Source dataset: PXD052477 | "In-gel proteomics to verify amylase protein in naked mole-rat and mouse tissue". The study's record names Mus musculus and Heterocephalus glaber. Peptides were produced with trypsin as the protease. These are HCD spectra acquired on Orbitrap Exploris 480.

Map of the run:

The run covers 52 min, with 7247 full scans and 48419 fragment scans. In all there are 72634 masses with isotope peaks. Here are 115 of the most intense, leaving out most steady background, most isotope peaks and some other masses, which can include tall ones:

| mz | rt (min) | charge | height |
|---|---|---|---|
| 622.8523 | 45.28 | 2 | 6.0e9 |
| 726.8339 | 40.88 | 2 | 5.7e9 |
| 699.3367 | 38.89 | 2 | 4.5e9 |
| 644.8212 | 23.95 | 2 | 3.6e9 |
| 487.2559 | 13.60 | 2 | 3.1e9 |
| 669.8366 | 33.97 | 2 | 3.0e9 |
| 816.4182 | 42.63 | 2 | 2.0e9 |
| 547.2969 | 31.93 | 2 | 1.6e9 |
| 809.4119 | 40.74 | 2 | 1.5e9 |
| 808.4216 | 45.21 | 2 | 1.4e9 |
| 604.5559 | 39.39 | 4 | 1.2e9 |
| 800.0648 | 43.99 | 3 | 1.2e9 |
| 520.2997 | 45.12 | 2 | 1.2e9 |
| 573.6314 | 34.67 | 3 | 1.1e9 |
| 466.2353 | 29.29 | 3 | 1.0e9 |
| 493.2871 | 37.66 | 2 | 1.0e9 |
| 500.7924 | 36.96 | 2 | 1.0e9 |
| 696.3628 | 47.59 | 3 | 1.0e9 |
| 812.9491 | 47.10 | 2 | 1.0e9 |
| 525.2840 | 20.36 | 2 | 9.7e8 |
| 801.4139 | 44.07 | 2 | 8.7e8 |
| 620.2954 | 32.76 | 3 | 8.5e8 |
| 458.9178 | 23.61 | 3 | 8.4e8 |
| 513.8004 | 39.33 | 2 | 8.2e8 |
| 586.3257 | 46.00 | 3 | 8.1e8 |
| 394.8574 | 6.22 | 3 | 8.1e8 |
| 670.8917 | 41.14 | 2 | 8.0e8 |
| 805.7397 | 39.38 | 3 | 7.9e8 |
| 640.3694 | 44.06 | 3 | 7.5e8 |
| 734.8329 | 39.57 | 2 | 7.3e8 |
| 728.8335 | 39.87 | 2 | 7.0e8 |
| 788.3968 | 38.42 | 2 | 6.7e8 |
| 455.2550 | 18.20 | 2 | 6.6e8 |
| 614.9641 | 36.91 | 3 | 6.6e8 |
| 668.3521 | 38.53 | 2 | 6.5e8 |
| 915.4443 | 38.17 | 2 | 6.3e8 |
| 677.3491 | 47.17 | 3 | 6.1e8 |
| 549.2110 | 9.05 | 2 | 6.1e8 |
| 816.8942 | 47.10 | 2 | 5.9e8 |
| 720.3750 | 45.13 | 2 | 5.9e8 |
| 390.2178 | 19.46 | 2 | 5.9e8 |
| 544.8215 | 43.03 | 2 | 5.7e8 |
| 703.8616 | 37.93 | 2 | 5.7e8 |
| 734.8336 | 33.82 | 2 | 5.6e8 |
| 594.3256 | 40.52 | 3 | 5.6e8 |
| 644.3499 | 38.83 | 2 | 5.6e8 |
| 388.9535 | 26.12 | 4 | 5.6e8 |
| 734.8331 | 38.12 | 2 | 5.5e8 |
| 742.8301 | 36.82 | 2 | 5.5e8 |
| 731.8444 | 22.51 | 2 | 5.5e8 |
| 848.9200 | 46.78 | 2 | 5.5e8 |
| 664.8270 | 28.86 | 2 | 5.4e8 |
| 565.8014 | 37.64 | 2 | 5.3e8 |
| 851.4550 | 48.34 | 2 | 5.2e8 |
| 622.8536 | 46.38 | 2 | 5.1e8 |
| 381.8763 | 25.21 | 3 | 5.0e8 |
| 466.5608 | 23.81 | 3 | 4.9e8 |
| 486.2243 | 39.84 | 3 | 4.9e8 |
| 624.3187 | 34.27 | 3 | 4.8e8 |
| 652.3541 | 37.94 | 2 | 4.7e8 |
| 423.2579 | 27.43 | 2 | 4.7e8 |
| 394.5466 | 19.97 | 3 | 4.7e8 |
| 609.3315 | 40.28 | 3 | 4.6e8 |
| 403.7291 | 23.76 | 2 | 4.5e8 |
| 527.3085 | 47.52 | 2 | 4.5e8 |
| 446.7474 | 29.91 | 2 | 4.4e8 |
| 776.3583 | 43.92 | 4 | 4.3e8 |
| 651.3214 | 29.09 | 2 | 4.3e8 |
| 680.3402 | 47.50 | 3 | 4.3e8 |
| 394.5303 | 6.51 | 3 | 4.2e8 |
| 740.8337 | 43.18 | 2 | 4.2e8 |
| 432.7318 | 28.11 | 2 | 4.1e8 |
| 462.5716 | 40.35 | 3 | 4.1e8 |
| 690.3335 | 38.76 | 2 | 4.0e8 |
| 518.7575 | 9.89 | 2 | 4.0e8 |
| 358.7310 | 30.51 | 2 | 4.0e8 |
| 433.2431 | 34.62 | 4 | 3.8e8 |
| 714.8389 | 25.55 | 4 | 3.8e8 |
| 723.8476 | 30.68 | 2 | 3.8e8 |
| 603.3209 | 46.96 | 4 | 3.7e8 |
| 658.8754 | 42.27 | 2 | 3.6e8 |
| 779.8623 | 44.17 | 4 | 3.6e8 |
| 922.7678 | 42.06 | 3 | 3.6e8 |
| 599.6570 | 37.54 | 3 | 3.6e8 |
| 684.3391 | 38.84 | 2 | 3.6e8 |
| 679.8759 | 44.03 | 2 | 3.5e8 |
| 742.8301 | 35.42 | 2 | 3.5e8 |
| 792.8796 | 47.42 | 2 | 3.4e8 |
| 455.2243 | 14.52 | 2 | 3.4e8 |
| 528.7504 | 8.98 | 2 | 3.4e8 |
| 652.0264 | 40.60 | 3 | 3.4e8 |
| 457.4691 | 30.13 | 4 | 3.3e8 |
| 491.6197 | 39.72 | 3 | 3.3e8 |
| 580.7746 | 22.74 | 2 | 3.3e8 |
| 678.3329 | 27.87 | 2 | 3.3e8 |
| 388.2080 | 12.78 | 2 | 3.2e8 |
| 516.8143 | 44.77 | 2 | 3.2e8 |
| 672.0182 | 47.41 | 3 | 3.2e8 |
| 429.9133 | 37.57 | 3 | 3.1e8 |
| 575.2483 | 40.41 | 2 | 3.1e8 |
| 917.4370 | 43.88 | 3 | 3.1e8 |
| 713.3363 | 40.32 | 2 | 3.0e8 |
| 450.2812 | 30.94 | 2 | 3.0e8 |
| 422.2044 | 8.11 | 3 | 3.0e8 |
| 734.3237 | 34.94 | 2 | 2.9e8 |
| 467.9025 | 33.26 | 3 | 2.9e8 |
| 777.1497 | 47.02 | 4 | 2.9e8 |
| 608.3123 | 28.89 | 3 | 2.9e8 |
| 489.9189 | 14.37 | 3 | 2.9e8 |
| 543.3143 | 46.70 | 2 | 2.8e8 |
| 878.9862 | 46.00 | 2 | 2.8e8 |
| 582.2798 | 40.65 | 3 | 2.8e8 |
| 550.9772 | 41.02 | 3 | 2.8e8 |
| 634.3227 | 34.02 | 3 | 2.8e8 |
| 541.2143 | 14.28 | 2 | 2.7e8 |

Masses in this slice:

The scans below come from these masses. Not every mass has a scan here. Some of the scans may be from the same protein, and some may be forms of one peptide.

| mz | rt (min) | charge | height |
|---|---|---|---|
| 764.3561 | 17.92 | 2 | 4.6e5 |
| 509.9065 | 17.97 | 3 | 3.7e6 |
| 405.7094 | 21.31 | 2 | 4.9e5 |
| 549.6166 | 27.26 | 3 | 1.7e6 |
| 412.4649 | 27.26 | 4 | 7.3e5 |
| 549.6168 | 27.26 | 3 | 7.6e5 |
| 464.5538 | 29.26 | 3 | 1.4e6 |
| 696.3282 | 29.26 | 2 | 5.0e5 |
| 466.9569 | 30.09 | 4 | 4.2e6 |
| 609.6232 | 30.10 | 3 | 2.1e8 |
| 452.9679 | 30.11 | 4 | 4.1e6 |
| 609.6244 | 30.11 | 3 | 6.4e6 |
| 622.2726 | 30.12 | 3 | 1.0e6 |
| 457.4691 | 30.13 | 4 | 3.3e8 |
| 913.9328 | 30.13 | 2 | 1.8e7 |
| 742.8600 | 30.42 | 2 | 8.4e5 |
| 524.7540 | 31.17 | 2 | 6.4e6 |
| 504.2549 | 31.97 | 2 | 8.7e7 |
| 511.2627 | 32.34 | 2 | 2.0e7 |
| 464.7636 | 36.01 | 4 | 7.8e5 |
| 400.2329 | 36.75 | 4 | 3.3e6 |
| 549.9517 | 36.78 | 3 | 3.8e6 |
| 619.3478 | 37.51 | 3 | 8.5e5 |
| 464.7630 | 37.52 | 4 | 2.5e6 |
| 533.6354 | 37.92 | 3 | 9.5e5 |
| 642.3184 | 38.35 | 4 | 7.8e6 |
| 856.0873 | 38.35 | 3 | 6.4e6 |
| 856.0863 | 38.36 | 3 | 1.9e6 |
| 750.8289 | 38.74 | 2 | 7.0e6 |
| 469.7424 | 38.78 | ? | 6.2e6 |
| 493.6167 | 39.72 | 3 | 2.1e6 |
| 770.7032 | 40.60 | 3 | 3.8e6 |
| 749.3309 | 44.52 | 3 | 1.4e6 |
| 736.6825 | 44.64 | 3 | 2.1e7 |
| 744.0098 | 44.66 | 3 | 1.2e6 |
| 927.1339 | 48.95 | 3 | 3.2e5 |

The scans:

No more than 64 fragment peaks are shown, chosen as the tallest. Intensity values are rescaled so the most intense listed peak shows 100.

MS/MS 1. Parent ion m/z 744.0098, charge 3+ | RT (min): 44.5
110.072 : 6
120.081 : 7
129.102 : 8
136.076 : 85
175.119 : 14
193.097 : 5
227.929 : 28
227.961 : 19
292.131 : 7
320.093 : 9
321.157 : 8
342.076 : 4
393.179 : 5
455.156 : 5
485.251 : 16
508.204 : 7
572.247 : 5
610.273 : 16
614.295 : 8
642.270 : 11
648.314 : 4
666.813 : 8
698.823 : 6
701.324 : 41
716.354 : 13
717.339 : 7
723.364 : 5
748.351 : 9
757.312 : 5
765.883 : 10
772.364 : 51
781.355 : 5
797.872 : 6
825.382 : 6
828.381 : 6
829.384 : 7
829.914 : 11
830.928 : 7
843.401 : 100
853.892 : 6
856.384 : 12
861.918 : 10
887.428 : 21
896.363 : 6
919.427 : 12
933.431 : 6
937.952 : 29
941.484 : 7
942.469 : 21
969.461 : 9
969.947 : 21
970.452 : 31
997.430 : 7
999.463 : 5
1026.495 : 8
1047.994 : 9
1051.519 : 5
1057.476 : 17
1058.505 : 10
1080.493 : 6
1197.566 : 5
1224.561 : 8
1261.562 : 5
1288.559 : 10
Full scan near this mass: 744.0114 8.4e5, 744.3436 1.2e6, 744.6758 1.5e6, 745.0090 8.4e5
Ion assignments: no assignments
Assignment: no reliable match

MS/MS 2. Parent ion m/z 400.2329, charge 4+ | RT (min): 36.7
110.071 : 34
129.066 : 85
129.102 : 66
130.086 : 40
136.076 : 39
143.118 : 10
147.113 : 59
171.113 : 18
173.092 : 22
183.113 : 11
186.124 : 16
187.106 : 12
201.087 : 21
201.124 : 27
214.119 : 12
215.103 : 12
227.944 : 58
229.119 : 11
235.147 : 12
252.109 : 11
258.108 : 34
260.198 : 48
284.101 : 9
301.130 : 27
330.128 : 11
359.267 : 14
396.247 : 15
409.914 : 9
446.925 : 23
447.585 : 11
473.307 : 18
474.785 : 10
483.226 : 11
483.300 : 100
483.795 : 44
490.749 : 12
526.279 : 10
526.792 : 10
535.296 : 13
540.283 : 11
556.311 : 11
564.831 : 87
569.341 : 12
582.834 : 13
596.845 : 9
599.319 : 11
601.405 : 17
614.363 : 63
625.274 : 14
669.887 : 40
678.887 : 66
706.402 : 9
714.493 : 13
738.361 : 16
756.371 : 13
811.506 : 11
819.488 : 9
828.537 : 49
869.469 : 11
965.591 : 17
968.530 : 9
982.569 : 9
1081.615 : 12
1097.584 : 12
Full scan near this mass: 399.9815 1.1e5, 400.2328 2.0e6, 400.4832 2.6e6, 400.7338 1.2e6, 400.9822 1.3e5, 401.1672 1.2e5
Ion assignments: imm. H = 110.071, GA internal = 129.066, y1-H2O = 129.102, y1-NH3 = 130.086, imm. Y = 136.076, a2 = 143.118, y1 = 147.113, b2 = 171.113, AE-CO internal = 173.092, NV-CO internal = 186.124, AE internal = 201.087, EV-CO internal = 201.124, NV internal = 214.119, EV internal = 229.119, HN internal = 252.109, GAE internal = 258.108, y2 = 260.198, YH internal = 301.130, y3 = 359.267, y10 3+ = 409.914, y4 = 473.307, y8-NH3 2+ = 474.785, y8 2+ = 483.300, b9-NH3 2+ = 490.749, y9-NH3 2+ = 556.311, y9 2+ = 564.831, y5 = 601.405, y10 2+ = 614.363, y11-H2O 2+ = 669.887, y11 2+ = 678.887, y6 = 714.493, y7-NH3 = 811.506, y7 = 828.537, y8 = 965.591
Assignment: IGAEVYHNLKNVIK (prob. 99%)
From: Alpha-enolase (Eno1, P17182, Mus musculus)

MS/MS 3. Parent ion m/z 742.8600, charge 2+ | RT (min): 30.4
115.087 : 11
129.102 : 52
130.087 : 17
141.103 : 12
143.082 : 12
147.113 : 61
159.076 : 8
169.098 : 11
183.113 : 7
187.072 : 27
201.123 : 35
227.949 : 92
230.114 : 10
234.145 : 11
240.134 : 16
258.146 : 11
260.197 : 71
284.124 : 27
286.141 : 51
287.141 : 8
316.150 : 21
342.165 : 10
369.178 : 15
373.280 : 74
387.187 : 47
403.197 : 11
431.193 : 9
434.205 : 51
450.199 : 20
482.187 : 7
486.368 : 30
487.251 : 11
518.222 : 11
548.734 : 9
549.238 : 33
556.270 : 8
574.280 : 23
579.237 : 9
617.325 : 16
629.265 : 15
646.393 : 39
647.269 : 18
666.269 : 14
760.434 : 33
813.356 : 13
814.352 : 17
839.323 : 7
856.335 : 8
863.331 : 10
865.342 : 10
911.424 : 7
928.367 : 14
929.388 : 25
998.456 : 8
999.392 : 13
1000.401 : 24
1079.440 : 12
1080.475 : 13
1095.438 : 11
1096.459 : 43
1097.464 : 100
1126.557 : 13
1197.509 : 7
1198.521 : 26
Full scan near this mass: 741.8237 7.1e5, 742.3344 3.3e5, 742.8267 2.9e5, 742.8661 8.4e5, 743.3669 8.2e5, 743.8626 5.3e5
Ion assignments: a2 = 115.087, y1-H2O = 129.102, y1-NH3 = 130.087, b2 = 143.082, y1 = 147.113, b3 = 230.114, y2 = 260.197, y3 = 373.280, y4 = 486.368, b5 = 487.251, b6-H2O = 556.270, b6 = 574.280, y5 = 646.393, y6 = 760.434, b8 = 839.323, y7 = 911.424, y8 = 998.456, y9 = 1126.557
Assignment: AASEKSC(+47.98)NC(+57.02)LLLK (prob. 90%)
From: Alpha-enolase (Eno1, P17182, Mus musculus)

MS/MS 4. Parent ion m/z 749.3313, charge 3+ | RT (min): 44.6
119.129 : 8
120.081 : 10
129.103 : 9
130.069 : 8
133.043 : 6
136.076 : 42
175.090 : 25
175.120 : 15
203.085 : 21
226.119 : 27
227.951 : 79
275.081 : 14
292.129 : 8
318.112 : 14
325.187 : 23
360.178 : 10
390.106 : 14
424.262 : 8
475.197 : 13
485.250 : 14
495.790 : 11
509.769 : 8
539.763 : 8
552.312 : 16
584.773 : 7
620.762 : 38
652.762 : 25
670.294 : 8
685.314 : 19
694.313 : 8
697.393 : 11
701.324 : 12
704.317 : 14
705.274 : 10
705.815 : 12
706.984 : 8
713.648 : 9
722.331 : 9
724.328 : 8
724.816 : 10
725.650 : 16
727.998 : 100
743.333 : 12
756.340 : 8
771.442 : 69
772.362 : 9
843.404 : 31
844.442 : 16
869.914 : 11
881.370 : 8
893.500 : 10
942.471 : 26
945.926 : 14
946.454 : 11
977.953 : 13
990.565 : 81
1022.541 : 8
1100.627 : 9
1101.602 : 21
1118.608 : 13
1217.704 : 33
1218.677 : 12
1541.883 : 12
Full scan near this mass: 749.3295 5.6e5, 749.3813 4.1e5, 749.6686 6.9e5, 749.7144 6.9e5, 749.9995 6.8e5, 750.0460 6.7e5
Ion assignments: imm. F = 120.081, imm. Y = 136.076, y1 = 175.120, b3 = 292.129, y3 = 485.250, y5 = 701.324, prec-CH4SO 3+ = 727.998, prec-H2O 3+ = 743.333, y13 2+ = 756.340, y6 = 772.362, y7 = 843.404, y15 2+ = 869.914, y8 = 942.471, y17 2+ = 977.953
Assignment: AGYTDQVVIGM(+15.99)DVAASEFYR and a potassium ion in place of a proton (+37.956 Da), position not fixed by the fragments (prob. 40%) / something else (prob. 60%)
From: Alpha-enolase (Eno1, P17182, Mus musculus), if the peptide is right

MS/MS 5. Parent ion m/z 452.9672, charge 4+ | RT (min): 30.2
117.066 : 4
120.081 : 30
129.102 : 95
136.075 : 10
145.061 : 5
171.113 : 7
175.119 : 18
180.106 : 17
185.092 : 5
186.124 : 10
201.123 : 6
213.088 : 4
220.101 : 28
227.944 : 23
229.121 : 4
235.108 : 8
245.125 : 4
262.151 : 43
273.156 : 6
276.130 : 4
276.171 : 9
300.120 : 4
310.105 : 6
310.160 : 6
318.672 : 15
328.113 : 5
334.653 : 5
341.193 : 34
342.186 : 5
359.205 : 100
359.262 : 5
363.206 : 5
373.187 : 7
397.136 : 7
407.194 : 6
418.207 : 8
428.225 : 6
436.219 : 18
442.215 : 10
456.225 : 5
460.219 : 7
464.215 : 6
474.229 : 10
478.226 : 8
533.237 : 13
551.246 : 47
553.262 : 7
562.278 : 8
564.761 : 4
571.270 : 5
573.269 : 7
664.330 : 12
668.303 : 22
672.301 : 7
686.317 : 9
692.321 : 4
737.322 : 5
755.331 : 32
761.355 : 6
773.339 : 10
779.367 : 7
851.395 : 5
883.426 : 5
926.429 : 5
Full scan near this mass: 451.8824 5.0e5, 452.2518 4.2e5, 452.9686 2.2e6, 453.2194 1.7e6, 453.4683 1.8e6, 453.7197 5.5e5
Ion assignments: a2 = 117.066, imm. F = 120.081, imm. Y = 136.075, b2 = 145.061, y1 = 175.119, y3 2+ = 180.106, SP internal = 185.092, GK internal = 186.124, DL-CO internal = 201.123, DP internal = 213.088, DL internal = 229.121, y2-NH3 = 245.125, y2 = 262.151, b3 = 273.156, b5 2+ = 276.130, FK internal = 276.171, DPS internal = 300.120, PD(-18.01)D internal = 310.105, y6 2+ = 334.653, y3-H2O = 341.193, y3 = 359.205, FKS internal = 363.206, SPD(-18.01)D internal = 397.136, KYD internal = 407.194, b4-H2O = 418.207, b4 = 436.219, y8 2+ = 442.215, y4-H2O = 456.225, GKYD internal = 464.215, y4 = 474.229, DFKS internal = 478.226, b5-H2O = 533.237, b5 = 551.246, b10-H2O 2+ = 562.278, y10-NH3 2+ = 564.761, y10 2+ = 573.269, b6 = 664.330, y6 = 668.303, y7-H2O = 737.322, y7 = 755.331, b7-H2O = 761.355, b7 = 779.367, y8 = 883.426, b8 = 926.429
Assignment: SGKYDLDFKSPD(-18.01)DPSR (prob. 55%) / SGKYDLDFKSPDD(-18.01)PSR (prob. 30%) / SGKYDLDFKS(-18.01)PDDPSR (prob. 5%)
Too few site-determining ions to place the modification firmly.
From: Alpha-enolase (Eno1, P17182, Mus musculus)

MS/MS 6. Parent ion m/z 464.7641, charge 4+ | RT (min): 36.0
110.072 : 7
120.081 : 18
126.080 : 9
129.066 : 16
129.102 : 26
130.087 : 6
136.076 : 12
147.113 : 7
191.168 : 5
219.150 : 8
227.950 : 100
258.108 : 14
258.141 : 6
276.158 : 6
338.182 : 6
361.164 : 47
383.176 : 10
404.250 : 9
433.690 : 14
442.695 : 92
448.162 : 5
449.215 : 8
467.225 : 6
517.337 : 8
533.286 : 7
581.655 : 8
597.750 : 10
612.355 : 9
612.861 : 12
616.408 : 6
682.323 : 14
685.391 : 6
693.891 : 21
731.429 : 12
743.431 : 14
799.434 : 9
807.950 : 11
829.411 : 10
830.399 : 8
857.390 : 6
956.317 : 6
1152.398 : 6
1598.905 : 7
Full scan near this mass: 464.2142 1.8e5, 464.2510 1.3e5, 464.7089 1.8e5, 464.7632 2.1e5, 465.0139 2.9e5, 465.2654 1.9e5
Relative to scan 2, the neutral mass is about 258.12 Da heavier. The peaks in common include that scan's y1. Moved by the same mass, divided by the ion's charge: that scan's y4 to 731.429 (y6 here), y8 2+ to 612.355 (y10 2+ here), y9 2+ to 693.891 (y11 2+ here), y10 2+ to 743.431 (y12 2+ here), y11 2+ to 807.950 (y13 2+ here).
Ion assignments: imm. H = 110.072, y1-H2O = 129.102, y1-NH3 = 130.087, imm. Y = 136.076, y1 = 147.113, GAE internal = 258.108, y2-H2O = 258.141, y2 = 276.158, y3 = 404.250, y4 = 517.337, y15 3+ = 581.655, y10 2+ = 612.355, y10 2+ isotope = 612.861, y5 = 616.408, y11 2+ = 693.891, y6 = 731.429, y12 2+ = 743.431, y13-NH3 2+ = 799.434, y13 2+ = 807.950
Assignment: IGAEVYHNLKN(+0.98)VIKEK (prob. 95%)
From: Alpha-enolase (Eno1, P17182, Mus musculus)

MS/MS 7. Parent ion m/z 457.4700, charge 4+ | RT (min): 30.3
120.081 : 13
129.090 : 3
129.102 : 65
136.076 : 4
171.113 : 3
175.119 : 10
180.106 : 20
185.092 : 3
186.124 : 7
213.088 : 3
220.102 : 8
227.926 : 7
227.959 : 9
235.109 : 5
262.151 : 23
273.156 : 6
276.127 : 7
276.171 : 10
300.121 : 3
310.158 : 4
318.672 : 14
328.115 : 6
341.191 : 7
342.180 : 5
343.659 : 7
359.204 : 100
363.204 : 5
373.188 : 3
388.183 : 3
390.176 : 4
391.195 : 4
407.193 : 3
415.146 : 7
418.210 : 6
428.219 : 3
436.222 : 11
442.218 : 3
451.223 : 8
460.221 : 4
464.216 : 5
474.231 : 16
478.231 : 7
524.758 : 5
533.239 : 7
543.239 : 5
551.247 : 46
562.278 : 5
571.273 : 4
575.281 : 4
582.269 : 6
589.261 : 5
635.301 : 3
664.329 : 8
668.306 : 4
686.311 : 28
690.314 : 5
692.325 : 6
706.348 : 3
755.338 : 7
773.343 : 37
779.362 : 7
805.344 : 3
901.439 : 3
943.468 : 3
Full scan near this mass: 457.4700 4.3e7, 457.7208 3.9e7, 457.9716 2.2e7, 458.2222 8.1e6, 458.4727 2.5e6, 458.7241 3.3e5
Ion assignments: imm. F = 120.081, imm. Y = 136.076, y1 = 175.119, y3 2+ = 180.106, SP internal = 185.092, GK internal = 186.124, PD internal = 213.088, y2 = 262.151, b3 = 273.156, b5 2+ = 276.127, FK internal = 276.171, SPD internal = 300.121, PDD internal = 328.115, y3-H2O = 341.191, y3-NH3 = 342.180, y6 2+ = 343.659, y3 = 359.204, FKS internal = 363.204, DFK internal = 391.195, KYD internal = 407.193, SPDD internal = 415.146, b4-H2O = 418.210, b4 = 436.222, y8-H2O 2+ = 442.218, y8 2+ = 451.223, GKYD internal = 464.216, y4 = 474.231, DFKS internal = 478.231, y9 2+ = 524.758, b5-H2O = 533.239, b5 = 551.247, b10-H2O 2+ = 562.278, y10 2+ = 582.269, y5 = 589.261, b6 = 664.329, y6-H2O = 668.306, y6 = 686.311, y7-H2O = 755.338, y7 = 773.343, b7 = 779.362, y8 = 901.439
Assignment: SGKYDLDFKSPDDPSR (prob. 99%)
From: Alpha-enolase (Eno1, P17182, Mus musculus)

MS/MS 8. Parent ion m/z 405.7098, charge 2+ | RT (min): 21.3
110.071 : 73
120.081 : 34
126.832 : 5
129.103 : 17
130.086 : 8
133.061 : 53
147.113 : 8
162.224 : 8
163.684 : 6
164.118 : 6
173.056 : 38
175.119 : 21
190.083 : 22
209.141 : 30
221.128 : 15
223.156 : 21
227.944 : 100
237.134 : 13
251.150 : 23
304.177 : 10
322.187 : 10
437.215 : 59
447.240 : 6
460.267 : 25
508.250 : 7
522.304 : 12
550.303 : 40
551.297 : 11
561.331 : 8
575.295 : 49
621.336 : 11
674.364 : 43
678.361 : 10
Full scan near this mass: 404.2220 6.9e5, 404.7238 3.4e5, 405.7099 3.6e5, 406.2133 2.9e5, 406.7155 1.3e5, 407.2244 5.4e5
Ion assignments: imm. H = 110.071, y1 = 133.061, y2-NH3 = 173.056, y2 = 190.083, a2 = 223.156, b2 = 251.150, b3-H2O = 304.177, b3 = 322.187, b4 = 437.215, a5 = 522.304, b5 = 550.303, b6 = 621.336, b7 = 678.361
Assignment: HIADLAGN (prob. 99%)
From: Alpha-enolase (Eno1, P17182, Mus musculus) (or a close relative)

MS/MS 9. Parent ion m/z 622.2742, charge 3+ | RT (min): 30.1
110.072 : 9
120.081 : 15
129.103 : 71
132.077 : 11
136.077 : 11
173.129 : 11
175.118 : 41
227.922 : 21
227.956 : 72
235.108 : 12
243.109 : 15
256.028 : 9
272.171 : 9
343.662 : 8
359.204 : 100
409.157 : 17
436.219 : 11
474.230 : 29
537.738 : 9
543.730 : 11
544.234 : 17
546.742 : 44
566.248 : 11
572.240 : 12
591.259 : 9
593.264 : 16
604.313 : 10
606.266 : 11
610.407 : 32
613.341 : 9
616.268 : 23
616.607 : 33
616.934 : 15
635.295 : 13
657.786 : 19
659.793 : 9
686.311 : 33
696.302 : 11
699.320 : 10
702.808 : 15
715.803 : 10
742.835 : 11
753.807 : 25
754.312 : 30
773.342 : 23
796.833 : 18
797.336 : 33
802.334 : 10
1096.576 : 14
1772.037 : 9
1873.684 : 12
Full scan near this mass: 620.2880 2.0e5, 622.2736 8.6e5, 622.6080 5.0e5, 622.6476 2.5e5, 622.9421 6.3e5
Compared with scan 7, this peptide measures about 37.95 Da heavier. Recurring here: that scan's b4, y1, y3, y4, y6, y6 2+ and y7.
Ion assignments: imm. F = 120.081, imm. Y = 136.077, y1 = 175.118, y6 2+ = 343.662, y3 = 359.204, b7 2+ = 409.157, b4 = 436.219, y4 = 474.230, b9-H2O 2+ = 537.738, b9 2+ = 546.742, y15 3+ = 593.264, prec-H2O 3+ = 616.268, prec-H2O 3+ isotope = 616.607, y11 2+ = 657.786, y6 = 686.311, b12 2+ = 696.302, b13 2+ = 753.807, b13 2+ isotope = 754.312, y7 = 773.342, y13 2+ = 796.833, y13 2+ isotope = 797.336, b14 2+ = 802.334
Assignment: SGKYDLDFKSPDDPSR with a calcium ion in place of two protons (+37.947 Da); the site is not settled (prob. 90%)
From: Alpha-enolase (Eno1, P17182, Mus musculus)

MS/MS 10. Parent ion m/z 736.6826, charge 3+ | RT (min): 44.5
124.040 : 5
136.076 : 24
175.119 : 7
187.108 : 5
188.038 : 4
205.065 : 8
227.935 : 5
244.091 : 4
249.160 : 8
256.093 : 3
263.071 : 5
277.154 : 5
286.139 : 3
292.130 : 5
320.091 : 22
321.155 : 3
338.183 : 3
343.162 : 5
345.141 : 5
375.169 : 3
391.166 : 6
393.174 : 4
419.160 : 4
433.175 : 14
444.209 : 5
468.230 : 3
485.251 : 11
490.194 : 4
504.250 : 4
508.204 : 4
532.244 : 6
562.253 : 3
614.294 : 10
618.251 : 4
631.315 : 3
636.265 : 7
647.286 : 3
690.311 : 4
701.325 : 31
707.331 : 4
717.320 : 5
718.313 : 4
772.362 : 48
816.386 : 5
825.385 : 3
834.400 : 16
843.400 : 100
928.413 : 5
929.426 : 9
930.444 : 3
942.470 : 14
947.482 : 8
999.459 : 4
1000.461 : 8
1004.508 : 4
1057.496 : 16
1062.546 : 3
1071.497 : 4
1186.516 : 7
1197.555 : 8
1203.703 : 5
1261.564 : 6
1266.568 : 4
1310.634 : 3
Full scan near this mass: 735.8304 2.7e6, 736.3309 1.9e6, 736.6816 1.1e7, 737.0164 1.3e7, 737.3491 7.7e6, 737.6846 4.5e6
Ion assignments: imm. Y = 136.076, y1 = 175.119, GM(+15.99) internal = 205.065, DQ internal = 244.091, M(+15.99)D internal = 263.071, DVA internal = 286.139, b3 = 292.130, GM(+15.99)D internal = 320.091, y2-NH3 = 321.155, y2 = 338.183, DQV internal = 343.162, TDQ internal = 345.141, b4-H2O = 375.169, b4 = 393.174, GM(+15.99)DV internal = 419.160, IGM(+15.99)D internal = 433.175, TDQV internal = 444.209, y3-NH3 = 468.230, y3 = 485.251, b5-H2O = 490.194, b5 = 508.204, y4 = 614.294, b6-H2O = 618.251, b6 = 636.265, y5 = 701.325, b7-H2O = 717.320, y6 = 772.362, b8-H2O = 816.386, y7-H2O = 825.385, b8 = 834.400, y7 = 843.400, y8 = 942.470, b9 = 947.482, b10 = 1004.508, y9 = 1057.496, y10-H2O = 1186.516, y11-CH4SO = 1197.555, y11 = 1261.564, b12 = 1266.568, y12-CH4SO = 1310.634
Assignment: AGYTDQVVIGM(+15.99)DVAASEFYR (prob. 99%)
From: Alpha-enolase (Eno1, P17182, Mus musculus)

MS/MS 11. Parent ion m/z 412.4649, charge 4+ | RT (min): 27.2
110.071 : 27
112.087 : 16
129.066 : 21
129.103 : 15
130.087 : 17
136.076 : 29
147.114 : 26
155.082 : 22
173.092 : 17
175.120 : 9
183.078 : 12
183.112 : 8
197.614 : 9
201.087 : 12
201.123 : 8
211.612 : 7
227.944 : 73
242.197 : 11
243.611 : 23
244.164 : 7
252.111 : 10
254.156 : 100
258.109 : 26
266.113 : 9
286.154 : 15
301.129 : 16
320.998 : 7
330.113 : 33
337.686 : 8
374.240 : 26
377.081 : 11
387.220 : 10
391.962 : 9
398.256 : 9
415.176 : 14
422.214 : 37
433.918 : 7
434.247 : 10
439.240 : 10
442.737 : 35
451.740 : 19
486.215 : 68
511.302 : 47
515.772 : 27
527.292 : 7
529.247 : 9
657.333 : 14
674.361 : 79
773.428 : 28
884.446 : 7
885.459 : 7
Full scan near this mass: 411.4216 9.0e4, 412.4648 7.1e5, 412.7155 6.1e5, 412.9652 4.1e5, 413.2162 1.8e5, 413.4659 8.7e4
Ion assignments: imm. H = 110.071, imm. R-NH3 = 112.087, GA internal = 129.066, y1-H2O = 129.103, y1-NH3 = 130.087, imm. Y = 136.076, y1 = 147.114, a2 = 173.092, b2-H2O = 183.078, b2 = 201.087, b4-H2O 2+ = 243.611, HN internal = 252.111, GAE internal = 258.109, YH internal = 301.129, b3-H2O = 330.113, y5 2+ = 337.686, y3 = 374.240, y6 2+ = 387.220, YHN internal = 415.176, y11 3+ = 433.918, y7-H2O 2+ = 442.737, y7 2+ = 451.740, b4-H2O = 486.215, y4 = 511.302, y9 2+ = 515.772, y5-NH3 = 657.333, y5 = 674.361, y6 = 773.428, y7-NH3 = 885.459
Assignment: EAM(+15.99)RIGAEVYHNLK (prob. 99%)
From: Alpha-enolase (Eno1, P17182, Mus musculus)

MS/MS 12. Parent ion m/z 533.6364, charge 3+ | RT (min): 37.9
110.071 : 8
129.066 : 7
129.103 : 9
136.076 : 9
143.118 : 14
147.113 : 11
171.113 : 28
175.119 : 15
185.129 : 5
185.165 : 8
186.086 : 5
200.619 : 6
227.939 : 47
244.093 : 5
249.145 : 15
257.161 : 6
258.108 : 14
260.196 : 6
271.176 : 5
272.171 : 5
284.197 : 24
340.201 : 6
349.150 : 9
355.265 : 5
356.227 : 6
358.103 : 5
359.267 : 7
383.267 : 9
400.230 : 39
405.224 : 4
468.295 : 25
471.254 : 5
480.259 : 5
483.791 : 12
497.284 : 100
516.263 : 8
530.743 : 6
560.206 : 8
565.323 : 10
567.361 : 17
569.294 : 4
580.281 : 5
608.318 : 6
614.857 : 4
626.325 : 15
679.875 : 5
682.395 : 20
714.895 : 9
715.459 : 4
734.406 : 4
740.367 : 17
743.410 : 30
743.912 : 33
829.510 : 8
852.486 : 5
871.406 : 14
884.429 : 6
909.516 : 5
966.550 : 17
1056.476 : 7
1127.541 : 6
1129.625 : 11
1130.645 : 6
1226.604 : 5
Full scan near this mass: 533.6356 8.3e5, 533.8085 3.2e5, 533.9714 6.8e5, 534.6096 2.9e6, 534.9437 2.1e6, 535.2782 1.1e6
Relative to scan 2, the neutral mass is about 0.98 Da heavier. Recurring here: that scan's b2, y1, y2 and y3. Shifted by that mass, divided by the ion's charge: scan 2's y7 to 829.510, y8 2+ to 483.791, y9 2+ to 565.323, y10 2+ to 614.857.
Ion assignments: imm. H = 110.071, y1-H2O = 129.103, imm. Y = 136.076, a2 = 143.118, y1 = 147.113, b2 = 171.113, GAE internal = 258.108, y2 = 260.196, NLK internal = 356.227, y3 = 359.267, NLKN(+0.98) internal = 471.254, y8 2+ = 483.791, y9 2+ = 565.323, y10 2+ = 614.857, y12 2+ = 714.895, y13-H2O 2+ = 734.406, y13 2+ = 743.410, y13 2+ isotope = 743.912, y7 = 829.510, b8 = 884.429, y9 = 1129.625
Assignment: IGAEVYHNLKN(+0.98)VIK (prob. 90%)
From: Alpha-enolase (Eno1, P17182, Mus musculus)

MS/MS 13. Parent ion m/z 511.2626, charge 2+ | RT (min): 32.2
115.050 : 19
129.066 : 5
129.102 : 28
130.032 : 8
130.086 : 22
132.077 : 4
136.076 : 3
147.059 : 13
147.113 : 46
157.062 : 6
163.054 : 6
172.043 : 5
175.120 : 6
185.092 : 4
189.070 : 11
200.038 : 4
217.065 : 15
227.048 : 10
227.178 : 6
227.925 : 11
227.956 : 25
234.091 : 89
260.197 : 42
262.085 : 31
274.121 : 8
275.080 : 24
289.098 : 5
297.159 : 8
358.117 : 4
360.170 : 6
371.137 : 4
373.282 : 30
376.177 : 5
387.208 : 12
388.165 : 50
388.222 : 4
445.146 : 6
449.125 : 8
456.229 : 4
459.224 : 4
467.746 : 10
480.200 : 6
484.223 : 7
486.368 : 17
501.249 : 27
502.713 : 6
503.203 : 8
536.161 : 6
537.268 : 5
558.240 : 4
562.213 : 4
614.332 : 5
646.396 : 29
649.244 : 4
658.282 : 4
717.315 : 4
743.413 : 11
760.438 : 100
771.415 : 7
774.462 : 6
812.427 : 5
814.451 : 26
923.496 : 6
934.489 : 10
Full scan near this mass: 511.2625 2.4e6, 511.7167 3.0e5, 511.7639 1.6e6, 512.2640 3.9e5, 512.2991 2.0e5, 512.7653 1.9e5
Relative to scan 3, this peptide measures about 463.19 Da lighter. The peaks in common include scan 3's y1, y2, y3, y4, y5 and y6.
Ion assignments: y1-H2O = 129.102, y1-NH3 = 130.086, y1 = 147.113, LL internal = 227.178, a2 = 234.091, y2 = 260.197, b2 = 262.085, C(+57.02)L internal = 274.121, NC(+57.02) internal = 275.080, C(+71.04)N internal = 289.098, b3-H2O = 358.117, y3 = 373.282, C(+57.02)LL internal = 387.208, NC(+57.02)L internal = 388.165, C(+71.04)NC(+57.02) internal = 449.125, y7 2+ = 467.746, y4 = 486.368, NC(+57.02)LL internal = 501.249, b4 = 536.161, C(+71.04)NC(+57.02)L internal = 562.213, y5 = 646.396, b5 = 649.244, y6-NH3 = 743.413, y6 = 760.438, y7 = 934.489
Assignment: SC(+71.04)NC(+57.02)LLLK (prob. 90%)
From: Alpha-enolase (Eno1, P17182, Mus musculus)

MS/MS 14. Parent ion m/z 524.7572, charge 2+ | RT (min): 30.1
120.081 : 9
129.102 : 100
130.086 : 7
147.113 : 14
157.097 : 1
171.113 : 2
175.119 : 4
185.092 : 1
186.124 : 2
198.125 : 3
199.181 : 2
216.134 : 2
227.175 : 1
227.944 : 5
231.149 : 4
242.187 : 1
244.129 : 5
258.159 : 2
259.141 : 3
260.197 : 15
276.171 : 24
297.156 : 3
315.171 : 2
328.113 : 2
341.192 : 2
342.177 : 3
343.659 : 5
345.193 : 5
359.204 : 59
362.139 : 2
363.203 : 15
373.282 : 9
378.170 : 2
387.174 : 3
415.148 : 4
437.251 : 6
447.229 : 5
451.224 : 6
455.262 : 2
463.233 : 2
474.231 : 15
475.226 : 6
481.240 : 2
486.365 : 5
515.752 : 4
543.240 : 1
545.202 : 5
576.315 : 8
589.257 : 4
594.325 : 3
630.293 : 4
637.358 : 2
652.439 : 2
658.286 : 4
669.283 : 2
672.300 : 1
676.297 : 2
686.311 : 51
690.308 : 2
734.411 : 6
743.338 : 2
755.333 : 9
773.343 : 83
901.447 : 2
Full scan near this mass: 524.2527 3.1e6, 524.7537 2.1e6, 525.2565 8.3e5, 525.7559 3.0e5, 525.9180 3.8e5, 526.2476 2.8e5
Compared with scan 7, this peptide measures about 778.35 Da lighter. The peaks in common include that scan's y1, y3, y4, y5, y6, y6 2+, y7 and y8 2+.
Ion assignments: imm. F = 120.081, SP-CO internal = 157.097, y1 = 175.119, SP internal = 185.092, KS-H2O internal = 198.125, KS internal = 216.134, b2-H2O = 258.159, b2-NH3 = 259.141, b2 = 276.171, PDD internal = 328.113, y3-H2O = 341.192, y3-NH3 = 342.177, y6 2+ = 343.659, b3-H2O = 345.193, y3 = 359.204, b3 = 363.203, y7-H2O 2+ = 378.170, y7 2+ = 387.174, SPDD internal = 415.148, y8 2+ = 451.224, y4 = 474.231, prec-H2O 2+ = 515.752, y5 = 589.257, y6-NH3 = 669.283, b6-H2O = 672.300, y6 = 686.311, b6 = 690.308, y7-H2O = 755.333, y7 = 773.343
Assignment: FKSPDDPSR (prob. 99%)
From: Alpha-enolase (Eno1, P17182, Mus musculus)

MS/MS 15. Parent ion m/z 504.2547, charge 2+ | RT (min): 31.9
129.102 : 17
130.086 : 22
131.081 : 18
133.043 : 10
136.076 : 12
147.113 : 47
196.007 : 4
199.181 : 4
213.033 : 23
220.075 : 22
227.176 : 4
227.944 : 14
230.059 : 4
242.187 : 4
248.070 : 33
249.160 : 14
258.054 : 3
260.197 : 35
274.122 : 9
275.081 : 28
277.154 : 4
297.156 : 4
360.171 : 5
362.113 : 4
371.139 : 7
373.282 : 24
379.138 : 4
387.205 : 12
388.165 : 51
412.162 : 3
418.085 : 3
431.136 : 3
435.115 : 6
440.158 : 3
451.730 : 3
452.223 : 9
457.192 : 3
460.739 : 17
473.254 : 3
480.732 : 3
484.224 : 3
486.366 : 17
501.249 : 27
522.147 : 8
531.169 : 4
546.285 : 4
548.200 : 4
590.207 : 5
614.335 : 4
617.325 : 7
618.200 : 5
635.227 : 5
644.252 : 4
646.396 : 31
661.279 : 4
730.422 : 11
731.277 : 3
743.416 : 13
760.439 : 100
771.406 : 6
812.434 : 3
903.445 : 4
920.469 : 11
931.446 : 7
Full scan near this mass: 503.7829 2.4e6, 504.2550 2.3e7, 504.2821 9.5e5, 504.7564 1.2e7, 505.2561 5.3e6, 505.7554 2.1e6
Relative to scan 13, the neutral mass is about 14.02 Da lighter. The peaks in common include scan 13's y1, y2, y3, y4, y5 and y6. Shifted by that mass, divided by the ion's charge: that scan's b2 to 248.070, b4 to 522.147, b5 to 635.227, y7 to 920.469, y7 2+ to 460.739.
Ion assignments: y1-H2O = 129.102, y1-NH3 = 130.086, imm. C(cam) = 133.043, y1 = 147.113, LL-CO internal = 199.181, a2 = 220.075, LL internal = 227.176, b2-H2O = 230.059, y2-H2O = 242.187, b2 = 248.070, y2 = 260.197, C(+57.02)L internal = 274.122, C(+57.02)N internal = 275.081, b3 = 362.113, y3 = 373.282, C(+57.02)LL internal = 387.205, NC(+57.02)L internal = 388.165, C(+57.02)NC(+57.02) internal = 435.115, y7-NH3 2+ = 452.223, y7 2+ = 460.739, y4 = 486.366, NC(+57.02)LL internal = 501.249, b4 = 522.147, C(+57.02)NC(+57.02)L internal = 548.200, b5-NH3 = 618.200, b5 = 635.227, y5 = 646.396, y6-NH3 = 743.416, y6 = 760.439, y7-NH3 = 903.445, y7 = 920.469
Assignment: SC(+57.02)NC(+57.02)LLLK (prob. 99%)
From: Alpha-enolase (Eno1, P17182, Mus musculus)

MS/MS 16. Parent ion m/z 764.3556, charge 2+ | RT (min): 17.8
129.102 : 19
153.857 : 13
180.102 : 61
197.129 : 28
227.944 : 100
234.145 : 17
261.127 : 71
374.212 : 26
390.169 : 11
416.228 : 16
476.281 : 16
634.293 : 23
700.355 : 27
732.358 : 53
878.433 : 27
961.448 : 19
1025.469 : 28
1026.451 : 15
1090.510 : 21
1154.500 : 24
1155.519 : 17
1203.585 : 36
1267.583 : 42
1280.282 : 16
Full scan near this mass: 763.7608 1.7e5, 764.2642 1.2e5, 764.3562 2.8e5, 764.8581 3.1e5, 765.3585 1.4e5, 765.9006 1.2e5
Ion assignments: y1-H2O = 129.102, b2-CH4SO = 197.129, y2 = 234.145, b2 = 261.127, b3 = 374.212, M(+15.99)IE internal = 390.169, y4 = 476.281, y11 2+ = 634.293, prec-CH4SO 2+ = 732.358, y8 = 878.433, y9 = 1025.469, y10-CH4SO = 1090.510, y10 = 1154.500, y11-CH4SO = 1203.585, y11 = 1267.583
Assignment: LM(+15.99)IEM(+15.99)DGTENKSK (prob. 99%)
From: Alpha-enolase (Eno1, P17182, Mus musculus)

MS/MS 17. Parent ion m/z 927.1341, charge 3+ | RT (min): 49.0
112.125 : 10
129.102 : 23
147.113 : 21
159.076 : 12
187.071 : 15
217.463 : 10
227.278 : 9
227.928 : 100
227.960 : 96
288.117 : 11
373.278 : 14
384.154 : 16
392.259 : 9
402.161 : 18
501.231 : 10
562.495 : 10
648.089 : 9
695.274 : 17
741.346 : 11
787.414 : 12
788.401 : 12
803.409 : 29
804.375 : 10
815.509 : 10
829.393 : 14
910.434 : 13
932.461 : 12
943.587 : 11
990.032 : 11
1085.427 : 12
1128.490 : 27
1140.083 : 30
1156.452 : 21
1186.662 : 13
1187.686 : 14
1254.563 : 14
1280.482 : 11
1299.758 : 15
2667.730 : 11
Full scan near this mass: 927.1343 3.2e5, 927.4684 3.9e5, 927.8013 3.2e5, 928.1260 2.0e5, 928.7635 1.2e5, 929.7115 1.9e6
Ion assignments: y1-H2O = 129.102, y1 = 147.113, a2 = 159.076, b2 = 187.071, b3 = 288.117, y3 = 373.278, b4-H2O = 384.154, b4 = 402.161, b5 = 501.231, b7 = 695.274, y8 = 943.587, b11 = 1085.427, y21 2+ = 1140.083, b12 = 1156.452, y10 = 1186.662, y11 = 1299.758
Assignment: DATNVGDEGGFAPNILENKEALELLK with a sodium ion in place of a proton (+21.982 Da) (unlocalised) (prob. 40%) / something else (prob. 60%)
From: Alpha-enolase (Eno1, P17182, Mus musculus), if the peptide is right

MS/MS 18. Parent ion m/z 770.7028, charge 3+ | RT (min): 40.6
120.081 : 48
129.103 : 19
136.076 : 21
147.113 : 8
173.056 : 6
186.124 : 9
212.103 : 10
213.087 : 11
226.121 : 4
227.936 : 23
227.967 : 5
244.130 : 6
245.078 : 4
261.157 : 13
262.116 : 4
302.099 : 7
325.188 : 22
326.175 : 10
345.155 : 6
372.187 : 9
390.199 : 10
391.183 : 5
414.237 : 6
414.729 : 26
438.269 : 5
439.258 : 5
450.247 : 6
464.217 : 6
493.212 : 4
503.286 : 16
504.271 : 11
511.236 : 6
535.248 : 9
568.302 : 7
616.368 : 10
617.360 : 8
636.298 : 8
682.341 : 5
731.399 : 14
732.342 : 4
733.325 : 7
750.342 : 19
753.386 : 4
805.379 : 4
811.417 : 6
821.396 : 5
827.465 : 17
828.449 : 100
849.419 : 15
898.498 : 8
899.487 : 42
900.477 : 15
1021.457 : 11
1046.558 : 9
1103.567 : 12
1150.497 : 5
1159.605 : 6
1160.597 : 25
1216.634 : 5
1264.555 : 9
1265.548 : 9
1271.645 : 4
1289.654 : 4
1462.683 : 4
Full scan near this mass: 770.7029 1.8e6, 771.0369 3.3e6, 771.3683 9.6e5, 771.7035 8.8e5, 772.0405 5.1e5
Ion assignments: imm. F = 120.081, y1-H2O = 129.103, imm. Y = 136.076, y1 = 147.113, GD internal = 173.056, GK internal = 186.124, PN(+0.98) internal = 213.087, y2-NH3 = 244.130, DE internal = 245.078, y2 = 261.157, GDE internal = 302.099, y3-H2O = 372.187, y3 = 390.199, y7 2+ = 414.729, PN(+0.98)IL internal = 439.258, y8 2+ = 450.247, b4 = 464.217, y4 = 503.286, b10 2+ = 511.236, b5 = 535.248, PN(+0.98)ILE internal = 568.302, y5 = 616.368, b6 = 636.298, PN(+0.98)ILEN internal = 682.341, y6 = 731.399, b7-H2O = 732.342, b7-NH3 = 733.325, b7 = 750.342, y7-NH3 = 811.417, y7 = 828.449, b8 = 849.419, y8 = 899.487, b10 = 1021.457, y9 = 1046.558, y10 = 1103.567, b11 = 1150.497, y11 = 1160.597, b13 = 1264.555, b13 isotope = 1265.548, y12-H2O = 1271.645, y12 = 1289.654
Assignment: YGKDATNVGDEGGFAPN(+0.98)ILENK (prob. 95%)
From: Alpha-enolase (Eno1, P17182, Mus musculus)

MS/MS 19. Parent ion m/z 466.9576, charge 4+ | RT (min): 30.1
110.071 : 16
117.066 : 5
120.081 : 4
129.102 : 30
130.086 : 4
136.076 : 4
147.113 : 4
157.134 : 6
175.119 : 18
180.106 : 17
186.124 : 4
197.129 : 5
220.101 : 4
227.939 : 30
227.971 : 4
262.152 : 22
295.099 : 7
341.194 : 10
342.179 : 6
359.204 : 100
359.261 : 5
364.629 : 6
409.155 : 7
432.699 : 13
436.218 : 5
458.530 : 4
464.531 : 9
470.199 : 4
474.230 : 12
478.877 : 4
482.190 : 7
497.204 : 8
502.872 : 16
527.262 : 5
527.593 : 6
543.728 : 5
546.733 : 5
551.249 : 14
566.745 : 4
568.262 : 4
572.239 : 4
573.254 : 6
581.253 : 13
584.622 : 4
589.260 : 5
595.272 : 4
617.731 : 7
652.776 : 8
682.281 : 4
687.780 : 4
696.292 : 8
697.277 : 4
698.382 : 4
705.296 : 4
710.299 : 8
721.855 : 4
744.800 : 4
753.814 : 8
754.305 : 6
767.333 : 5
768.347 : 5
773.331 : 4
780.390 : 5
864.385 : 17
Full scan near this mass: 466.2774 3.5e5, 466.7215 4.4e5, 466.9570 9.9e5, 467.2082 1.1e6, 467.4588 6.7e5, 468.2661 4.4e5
Same neutral mass as scan 9, at another charge and at about the same time. Shared peaks include scan 9's b7 2+, b9 2+, b12 2+, b13 2+, y1, y3, y4 and y7.
Ion assignments: a2 = 117.066, imm. F = 120.081, imm. Y = 136.076, y1 = 175.119, y3 2+ = 180.106, GK internal = 186.124, y2 = 262.152, y3-H2O = 341.194, y3-NH3 = 342.179, y3 = 359.204, b7 2+ = 409.155, b4 = 436.218, b12 3+ = 464.531, y4 = 474.230, b13 3+ = 502.872, b9 2+ = 546.733, b5 = 551.249, y5-NH3 = 572.239, b10-H2O 2+ = 581.253, y5 = 589.260, b12-NH3 2+ = 687.780, b12 2+ = 696.292, b13-H2O 2+ = 744.800, b13 2+ = 753.814, y7 = 773.331
Assignment: SGKYDLDFKSPDDPSR, carrying a calcium ion in place of two protons (+37.947 Da) at an undetermined site (prob. 90%)
From: Alpha-enolase (Eno1, P17182, Mus musculus)

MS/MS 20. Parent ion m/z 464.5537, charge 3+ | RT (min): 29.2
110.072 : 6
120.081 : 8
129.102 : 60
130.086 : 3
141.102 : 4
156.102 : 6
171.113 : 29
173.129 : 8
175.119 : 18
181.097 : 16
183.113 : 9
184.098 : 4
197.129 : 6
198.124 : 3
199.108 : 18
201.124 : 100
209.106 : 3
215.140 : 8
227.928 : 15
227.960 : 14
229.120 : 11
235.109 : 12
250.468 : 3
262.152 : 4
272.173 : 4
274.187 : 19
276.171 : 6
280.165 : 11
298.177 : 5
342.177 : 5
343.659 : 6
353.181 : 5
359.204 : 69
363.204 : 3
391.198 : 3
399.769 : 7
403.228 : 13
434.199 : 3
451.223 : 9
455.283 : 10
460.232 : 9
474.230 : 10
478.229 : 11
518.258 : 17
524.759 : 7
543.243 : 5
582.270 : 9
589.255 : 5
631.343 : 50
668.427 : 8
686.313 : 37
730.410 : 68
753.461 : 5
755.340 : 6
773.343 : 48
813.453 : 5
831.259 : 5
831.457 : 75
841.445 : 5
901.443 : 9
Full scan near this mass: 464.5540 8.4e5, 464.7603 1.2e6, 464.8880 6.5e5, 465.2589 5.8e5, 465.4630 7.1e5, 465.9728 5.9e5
Against scan 14, the neutral mass is about 343.14 Da heavier. Shared peaks include scan 14's y1, y3, y4, y5, y6, y6 2+, y7 and y8 2+.
Ion assignments: imm. F = 120.081, y1 = 175.119, a2 = 201.124, b2 = 229.120, y2 = 262.152, y3-NH3 = 342.177, y6 2+ = 343.659, y3 = 359.204, FKS internal = 363.204, DFK internal = 391.198, y8 2+ = 451.223, y4 = 474.230, DFKS internal = 478.229, y9 2+ = 524.759, y10 2+ = 582.270, y5 = 589.255, y6 = 686.313, y7-H2O = 755.340, y7 = 773.343, y8 = 901.443
Assignment: DLDFKSPDDPSR (prob. 99%)
From: Alpha-enolase (Eno1, P17182, Mus musculus)

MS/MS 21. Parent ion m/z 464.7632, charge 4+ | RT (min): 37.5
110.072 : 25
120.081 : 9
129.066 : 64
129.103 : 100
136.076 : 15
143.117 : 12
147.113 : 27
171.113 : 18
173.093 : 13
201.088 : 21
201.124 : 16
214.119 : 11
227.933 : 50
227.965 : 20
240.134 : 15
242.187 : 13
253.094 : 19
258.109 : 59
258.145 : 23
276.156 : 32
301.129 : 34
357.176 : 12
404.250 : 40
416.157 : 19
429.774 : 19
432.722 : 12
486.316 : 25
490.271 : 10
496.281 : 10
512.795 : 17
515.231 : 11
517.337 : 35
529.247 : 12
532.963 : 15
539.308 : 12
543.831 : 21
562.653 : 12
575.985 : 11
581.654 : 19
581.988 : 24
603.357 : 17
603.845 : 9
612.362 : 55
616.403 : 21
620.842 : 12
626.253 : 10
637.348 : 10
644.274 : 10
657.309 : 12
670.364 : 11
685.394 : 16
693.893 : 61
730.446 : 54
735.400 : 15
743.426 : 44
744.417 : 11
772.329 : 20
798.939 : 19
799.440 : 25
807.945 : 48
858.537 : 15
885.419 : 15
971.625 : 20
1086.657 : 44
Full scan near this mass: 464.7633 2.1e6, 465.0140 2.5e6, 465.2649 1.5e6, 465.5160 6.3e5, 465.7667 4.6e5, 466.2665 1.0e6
The same precursor as scan 6. A modification may sit on another residue here, which would move the fragments between the two sites. Recurring here: that scan's y3, y4, y5, y10 2+, y11 2+, y12 2+, y13 2+ and y15 3+.
Ion assignments: imm. H = 110.072, GA internal = 129.066, y1-H2O = 129.103, imm. Y = 136.076, a2 = 143.117, y1 = 147.113, b2 = 171.113, AE-CO internal = 173.093, AE internal = 201.088, NV internal = 214.119, LK internal = 242.187, HN(+0.98) internal = 253.094, GAE internal = 258.109, y2-H2O = 258.145, y2 = 276.156, YH internal = 301.129, GAEV internal = 357.176, y3 = 404.250, YHN(+0.98) internal = 416.157, y7 2+ = 429.774, y8 2+ = 486.316, y4 = 517.337, y9 2+ = 543.831, y14 3+ = 562.653, y15 3+ = 581.654, y15 3+ isotope = 581.988, y10-H2O 2+ = 603.357, y10-NH3 2+ = 603.845, y10 2+ = 612.362, y5 = 616.403, b12 2+ = 670.364, y11 2+ = 693.893, y6 = 730.446, y12 2+ = 743.426, y13-H2O 2+ = 798.939, y13-NH3 2+ = 799.440, y13 2+ = 807.945, y7 = 858.537, b8 = 885.419, y8 = 971.625, y9 = 1086.657
Assignment: IGAEVYHN(+0.98)LKNVIKEK (prob. 99%)
From: Alpha-enolase (Eno1, P17182, Mus musculus)

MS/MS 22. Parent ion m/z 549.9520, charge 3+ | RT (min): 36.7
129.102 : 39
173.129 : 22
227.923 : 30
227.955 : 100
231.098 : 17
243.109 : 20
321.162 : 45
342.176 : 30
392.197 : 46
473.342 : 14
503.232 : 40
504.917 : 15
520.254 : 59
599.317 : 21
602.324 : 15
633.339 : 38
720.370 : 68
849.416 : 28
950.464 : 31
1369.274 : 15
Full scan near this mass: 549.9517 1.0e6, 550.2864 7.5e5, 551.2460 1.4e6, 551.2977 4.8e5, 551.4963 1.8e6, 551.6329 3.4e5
Ion assignments: y1-H2O = 129.102, TE internal = 231.098, NQ internal = 243.109, y2 = 321.162, b3 = 342.176, y3 = 392.197, y4-NH3 = 503.232, y4 = 520.254, b6 = 599.317, y5 = 633.339, y6 = 720.370, y7 = 849.416, y8 = 950.464
Assignment: VNQIGSVTESLQAC(+71.04)K (prob. 35%) / VNQIGSVTESIQAC(+71.04)K (prob. 35%) / something else (prob. 30%)
Leucine and isoleucine cannot be told apart here.
From: Alpha-enolase (Eno1, P17182, Mus musculus) (or a close relative), if the peptide is right

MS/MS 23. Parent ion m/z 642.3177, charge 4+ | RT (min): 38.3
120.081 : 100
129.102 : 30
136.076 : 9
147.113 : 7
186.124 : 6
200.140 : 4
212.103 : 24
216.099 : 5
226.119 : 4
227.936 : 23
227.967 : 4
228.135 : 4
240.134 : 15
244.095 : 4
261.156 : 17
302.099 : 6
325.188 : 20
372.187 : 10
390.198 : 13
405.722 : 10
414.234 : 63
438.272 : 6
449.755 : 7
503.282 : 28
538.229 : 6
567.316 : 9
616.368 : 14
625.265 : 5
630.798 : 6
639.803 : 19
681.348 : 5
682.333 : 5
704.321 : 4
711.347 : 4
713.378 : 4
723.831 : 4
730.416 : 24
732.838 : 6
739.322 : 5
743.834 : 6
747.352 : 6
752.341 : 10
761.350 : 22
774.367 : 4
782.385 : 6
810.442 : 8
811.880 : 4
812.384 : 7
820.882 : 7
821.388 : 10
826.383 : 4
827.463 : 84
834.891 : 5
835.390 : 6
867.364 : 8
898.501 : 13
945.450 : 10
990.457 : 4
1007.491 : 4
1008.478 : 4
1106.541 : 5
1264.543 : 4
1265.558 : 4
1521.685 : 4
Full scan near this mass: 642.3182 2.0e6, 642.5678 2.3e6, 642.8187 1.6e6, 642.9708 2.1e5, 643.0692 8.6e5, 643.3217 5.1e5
Compared with scan 18, the neutral mass is about 256.16 Da heavier. Shared peaks include that scan's y1, y2, y3, y4 and y5.
Ion assignments: imm. F = 120.081, y1-H2O = 129.102, imm. Y = 136.076, y1 = 147.113, GK internal = 186.124, NI-CO internal = 200.140, PN internal = 212.103, TN internal = 216.099, NI internal = 228.135, b2-H2O = 240.134, EN internal = 244.095, y2 = 261.156, GDE internal = 302.099, PNI internal = 325.188, y3-H2O = 372.187, y3 = 390.198, y7-NH3 2+ = 405.722, y7 2+ = 414.234, PNIL internal = 438.272, y8 2+ = 449.755, y4 = 503.282, PNILE internal = 567.316, y5 = 616.368, b12-H2O 2+ = 630.798, b12 2+ = 639.803, b13 2+ = 704.321, y6-NH3 = 713.378, b14-H2O 2+ = 723.831, y6 = 730.416, b14 2+ = 732.838, b15-H2O 2+ = 752.341, b15 2+ = 761.350, y7-NH3 = 810.442, y7 = 827.463, b16 2+ = 834.891, b16 2+ isotope = 835.390, y8 = 898.501, b9-NH3 = 990.457, b9 = 1007.491, b10 = 1106.541, b15 = 1521.685
Assignment: EKYGKDATNVGDEGGFAPNILENK (prob. 99%)
From: Alpha-enolase (Eno1, P17182, Mus musculus)
Further peaks fit a co-eluting peptide: DHADVSNQLYAC(+57.02)YAIGK [z=3] - b5 = 538.229, y6 = 711.347, y7 = 782.385, b8 = 867.364, y8 = 945.450

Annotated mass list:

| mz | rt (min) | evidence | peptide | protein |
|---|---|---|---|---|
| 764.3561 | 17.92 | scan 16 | LM(+15.99)IEM(+15.99)DGTENKSK | Eno1 |
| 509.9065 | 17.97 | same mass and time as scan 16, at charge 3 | LM(+15.99)IEM(+15.99)DGTENKSK | Eno1 |
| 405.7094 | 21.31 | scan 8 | HIADLAGN | Eno1 (or a close relative) |
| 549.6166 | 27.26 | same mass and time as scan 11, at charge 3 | EAM(+15.99)RIGAEVYHNLK | Eno1 |
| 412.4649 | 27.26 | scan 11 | EAM(+15.99)RIGAEVYHNLK | Eno1 |
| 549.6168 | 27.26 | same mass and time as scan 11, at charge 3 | EAM(+15.99)RIGAEVYHNLK | Eno1 |
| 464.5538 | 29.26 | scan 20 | DLDFKSPDDPSR | Eno1 |
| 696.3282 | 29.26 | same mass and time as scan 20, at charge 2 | DLDFKSPDDPSR | Eno1 |
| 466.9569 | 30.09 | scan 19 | SGKYDLDFKSPDDPSR, carrying a calcium ion in place of two protons (+37.947 Da) at an undetermined site | Eno1 |
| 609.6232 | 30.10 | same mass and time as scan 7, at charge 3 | SGKYDLDFKSPDDPSR | Eno1 |
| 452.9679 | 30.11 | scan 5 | SGKYDLDFKSPD(-18.01)DPSR (site uncertain) | Eno1 |
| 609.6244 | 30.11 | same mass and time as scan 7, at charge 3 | SGKYDLDFKSPDDPSR | Eno1 |
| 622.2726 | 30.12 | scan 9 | SGKYDLDFKSPDDPSR, carrying a calcium ion in place of two protons (+37.947 Da) at an undetermined site | Eno1 |
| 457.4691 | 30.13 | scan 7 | SGKYDLDFKSPDDPSR | Eno1 |
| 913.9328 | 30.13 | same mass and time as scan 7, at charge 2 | SGKYDLDFKSPDDPSR | Eno1 |
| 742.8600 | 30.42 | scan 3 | AASEKSC(+47.98)NC(+57.02)LLLK | Eno1 |
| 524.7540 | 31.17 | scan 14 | FKSPDDPSR | Eno1 |
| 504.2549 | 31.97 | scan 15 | SC(+57.02)NC(+57.02)LLLK | Eno1 |
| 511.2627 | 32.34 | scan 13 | SC(+71.04)NC(+57.02)LLLK | Eno1 |
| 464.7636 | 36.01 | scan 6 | IGAEVYHNLKN(+0.98)VIKEK | Eno1 |
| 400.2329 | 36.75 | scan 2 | IGAEVYHNLKNVIK | Eno1 |
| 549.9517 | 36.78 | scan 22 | VNQIGSVTESLQAC(+71.04)K (only a guess) | Eno1 (or a close relative), if the peptide is right |
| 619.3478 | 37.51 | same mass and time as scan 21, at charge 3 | IGAEVYHN(+0.98)LKNVIKEK | Eno1 |
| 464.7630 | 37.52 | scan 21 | IGAEVYHN(+0.98)LKNVIKEK | Eno1 |
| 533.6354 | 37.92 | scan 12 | IGAEVYHNLKN(+0.98)VIK | Eno1 |
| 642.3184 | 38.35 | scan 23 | EKYGKDATNVGDEGGFAPNILENK | Eno1 |
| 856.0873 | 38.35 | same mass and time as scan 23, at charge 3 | EKYGKDATNVGDEGGFAPNILENK | Eno1 |
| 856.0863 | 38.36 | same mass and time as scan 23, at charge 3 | EKYGKDATNVGDEGGFAPNILENK | Eno1 |
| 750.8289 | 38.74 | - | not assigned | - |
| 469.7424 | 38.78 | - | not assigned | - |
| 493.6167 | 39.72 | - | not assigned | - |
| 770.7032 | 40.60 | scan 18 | YGKDATNVGDEGGFAPN(+0.98)ILENK | Eno1 |
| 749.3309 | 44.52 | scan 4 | AGYTDQVVIGM(+15.99)DVAASEFYR, carrying a potassium ion in place of a proton (+37.956 Da) at an undetermined site (only a guess) | Eno1, if the peptide is right |
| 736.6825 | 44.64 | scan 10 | AGYTDQVVIGM(+15.99)DVAASEFYR | Eno1 |
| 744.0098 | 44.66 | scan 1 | not assigned | - |
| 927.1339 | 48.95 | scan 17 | DATNVGDEGGFAPNILENKEALELLK plus a sodium ion in place of a proton (+21.982 Da), site not determined (only a guess) | Eno1, if the peptide is right |

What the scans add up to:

- Scans 2, 3, 5, 6, 7, 8, 9, 10, 11, 12, 13, 14, 15, 16, 18, 19, 20, 21 and 23: 13 peptides of Alpha-enolase (Eno1, P17182, Mus musculus). These scans cover residues 93-105, 133-140, 180-221, 234-269 and 331-343 of its 434 residues. 1 of the peptides could also come from a close relative. Scans 4, 17 and 22 may belong here too.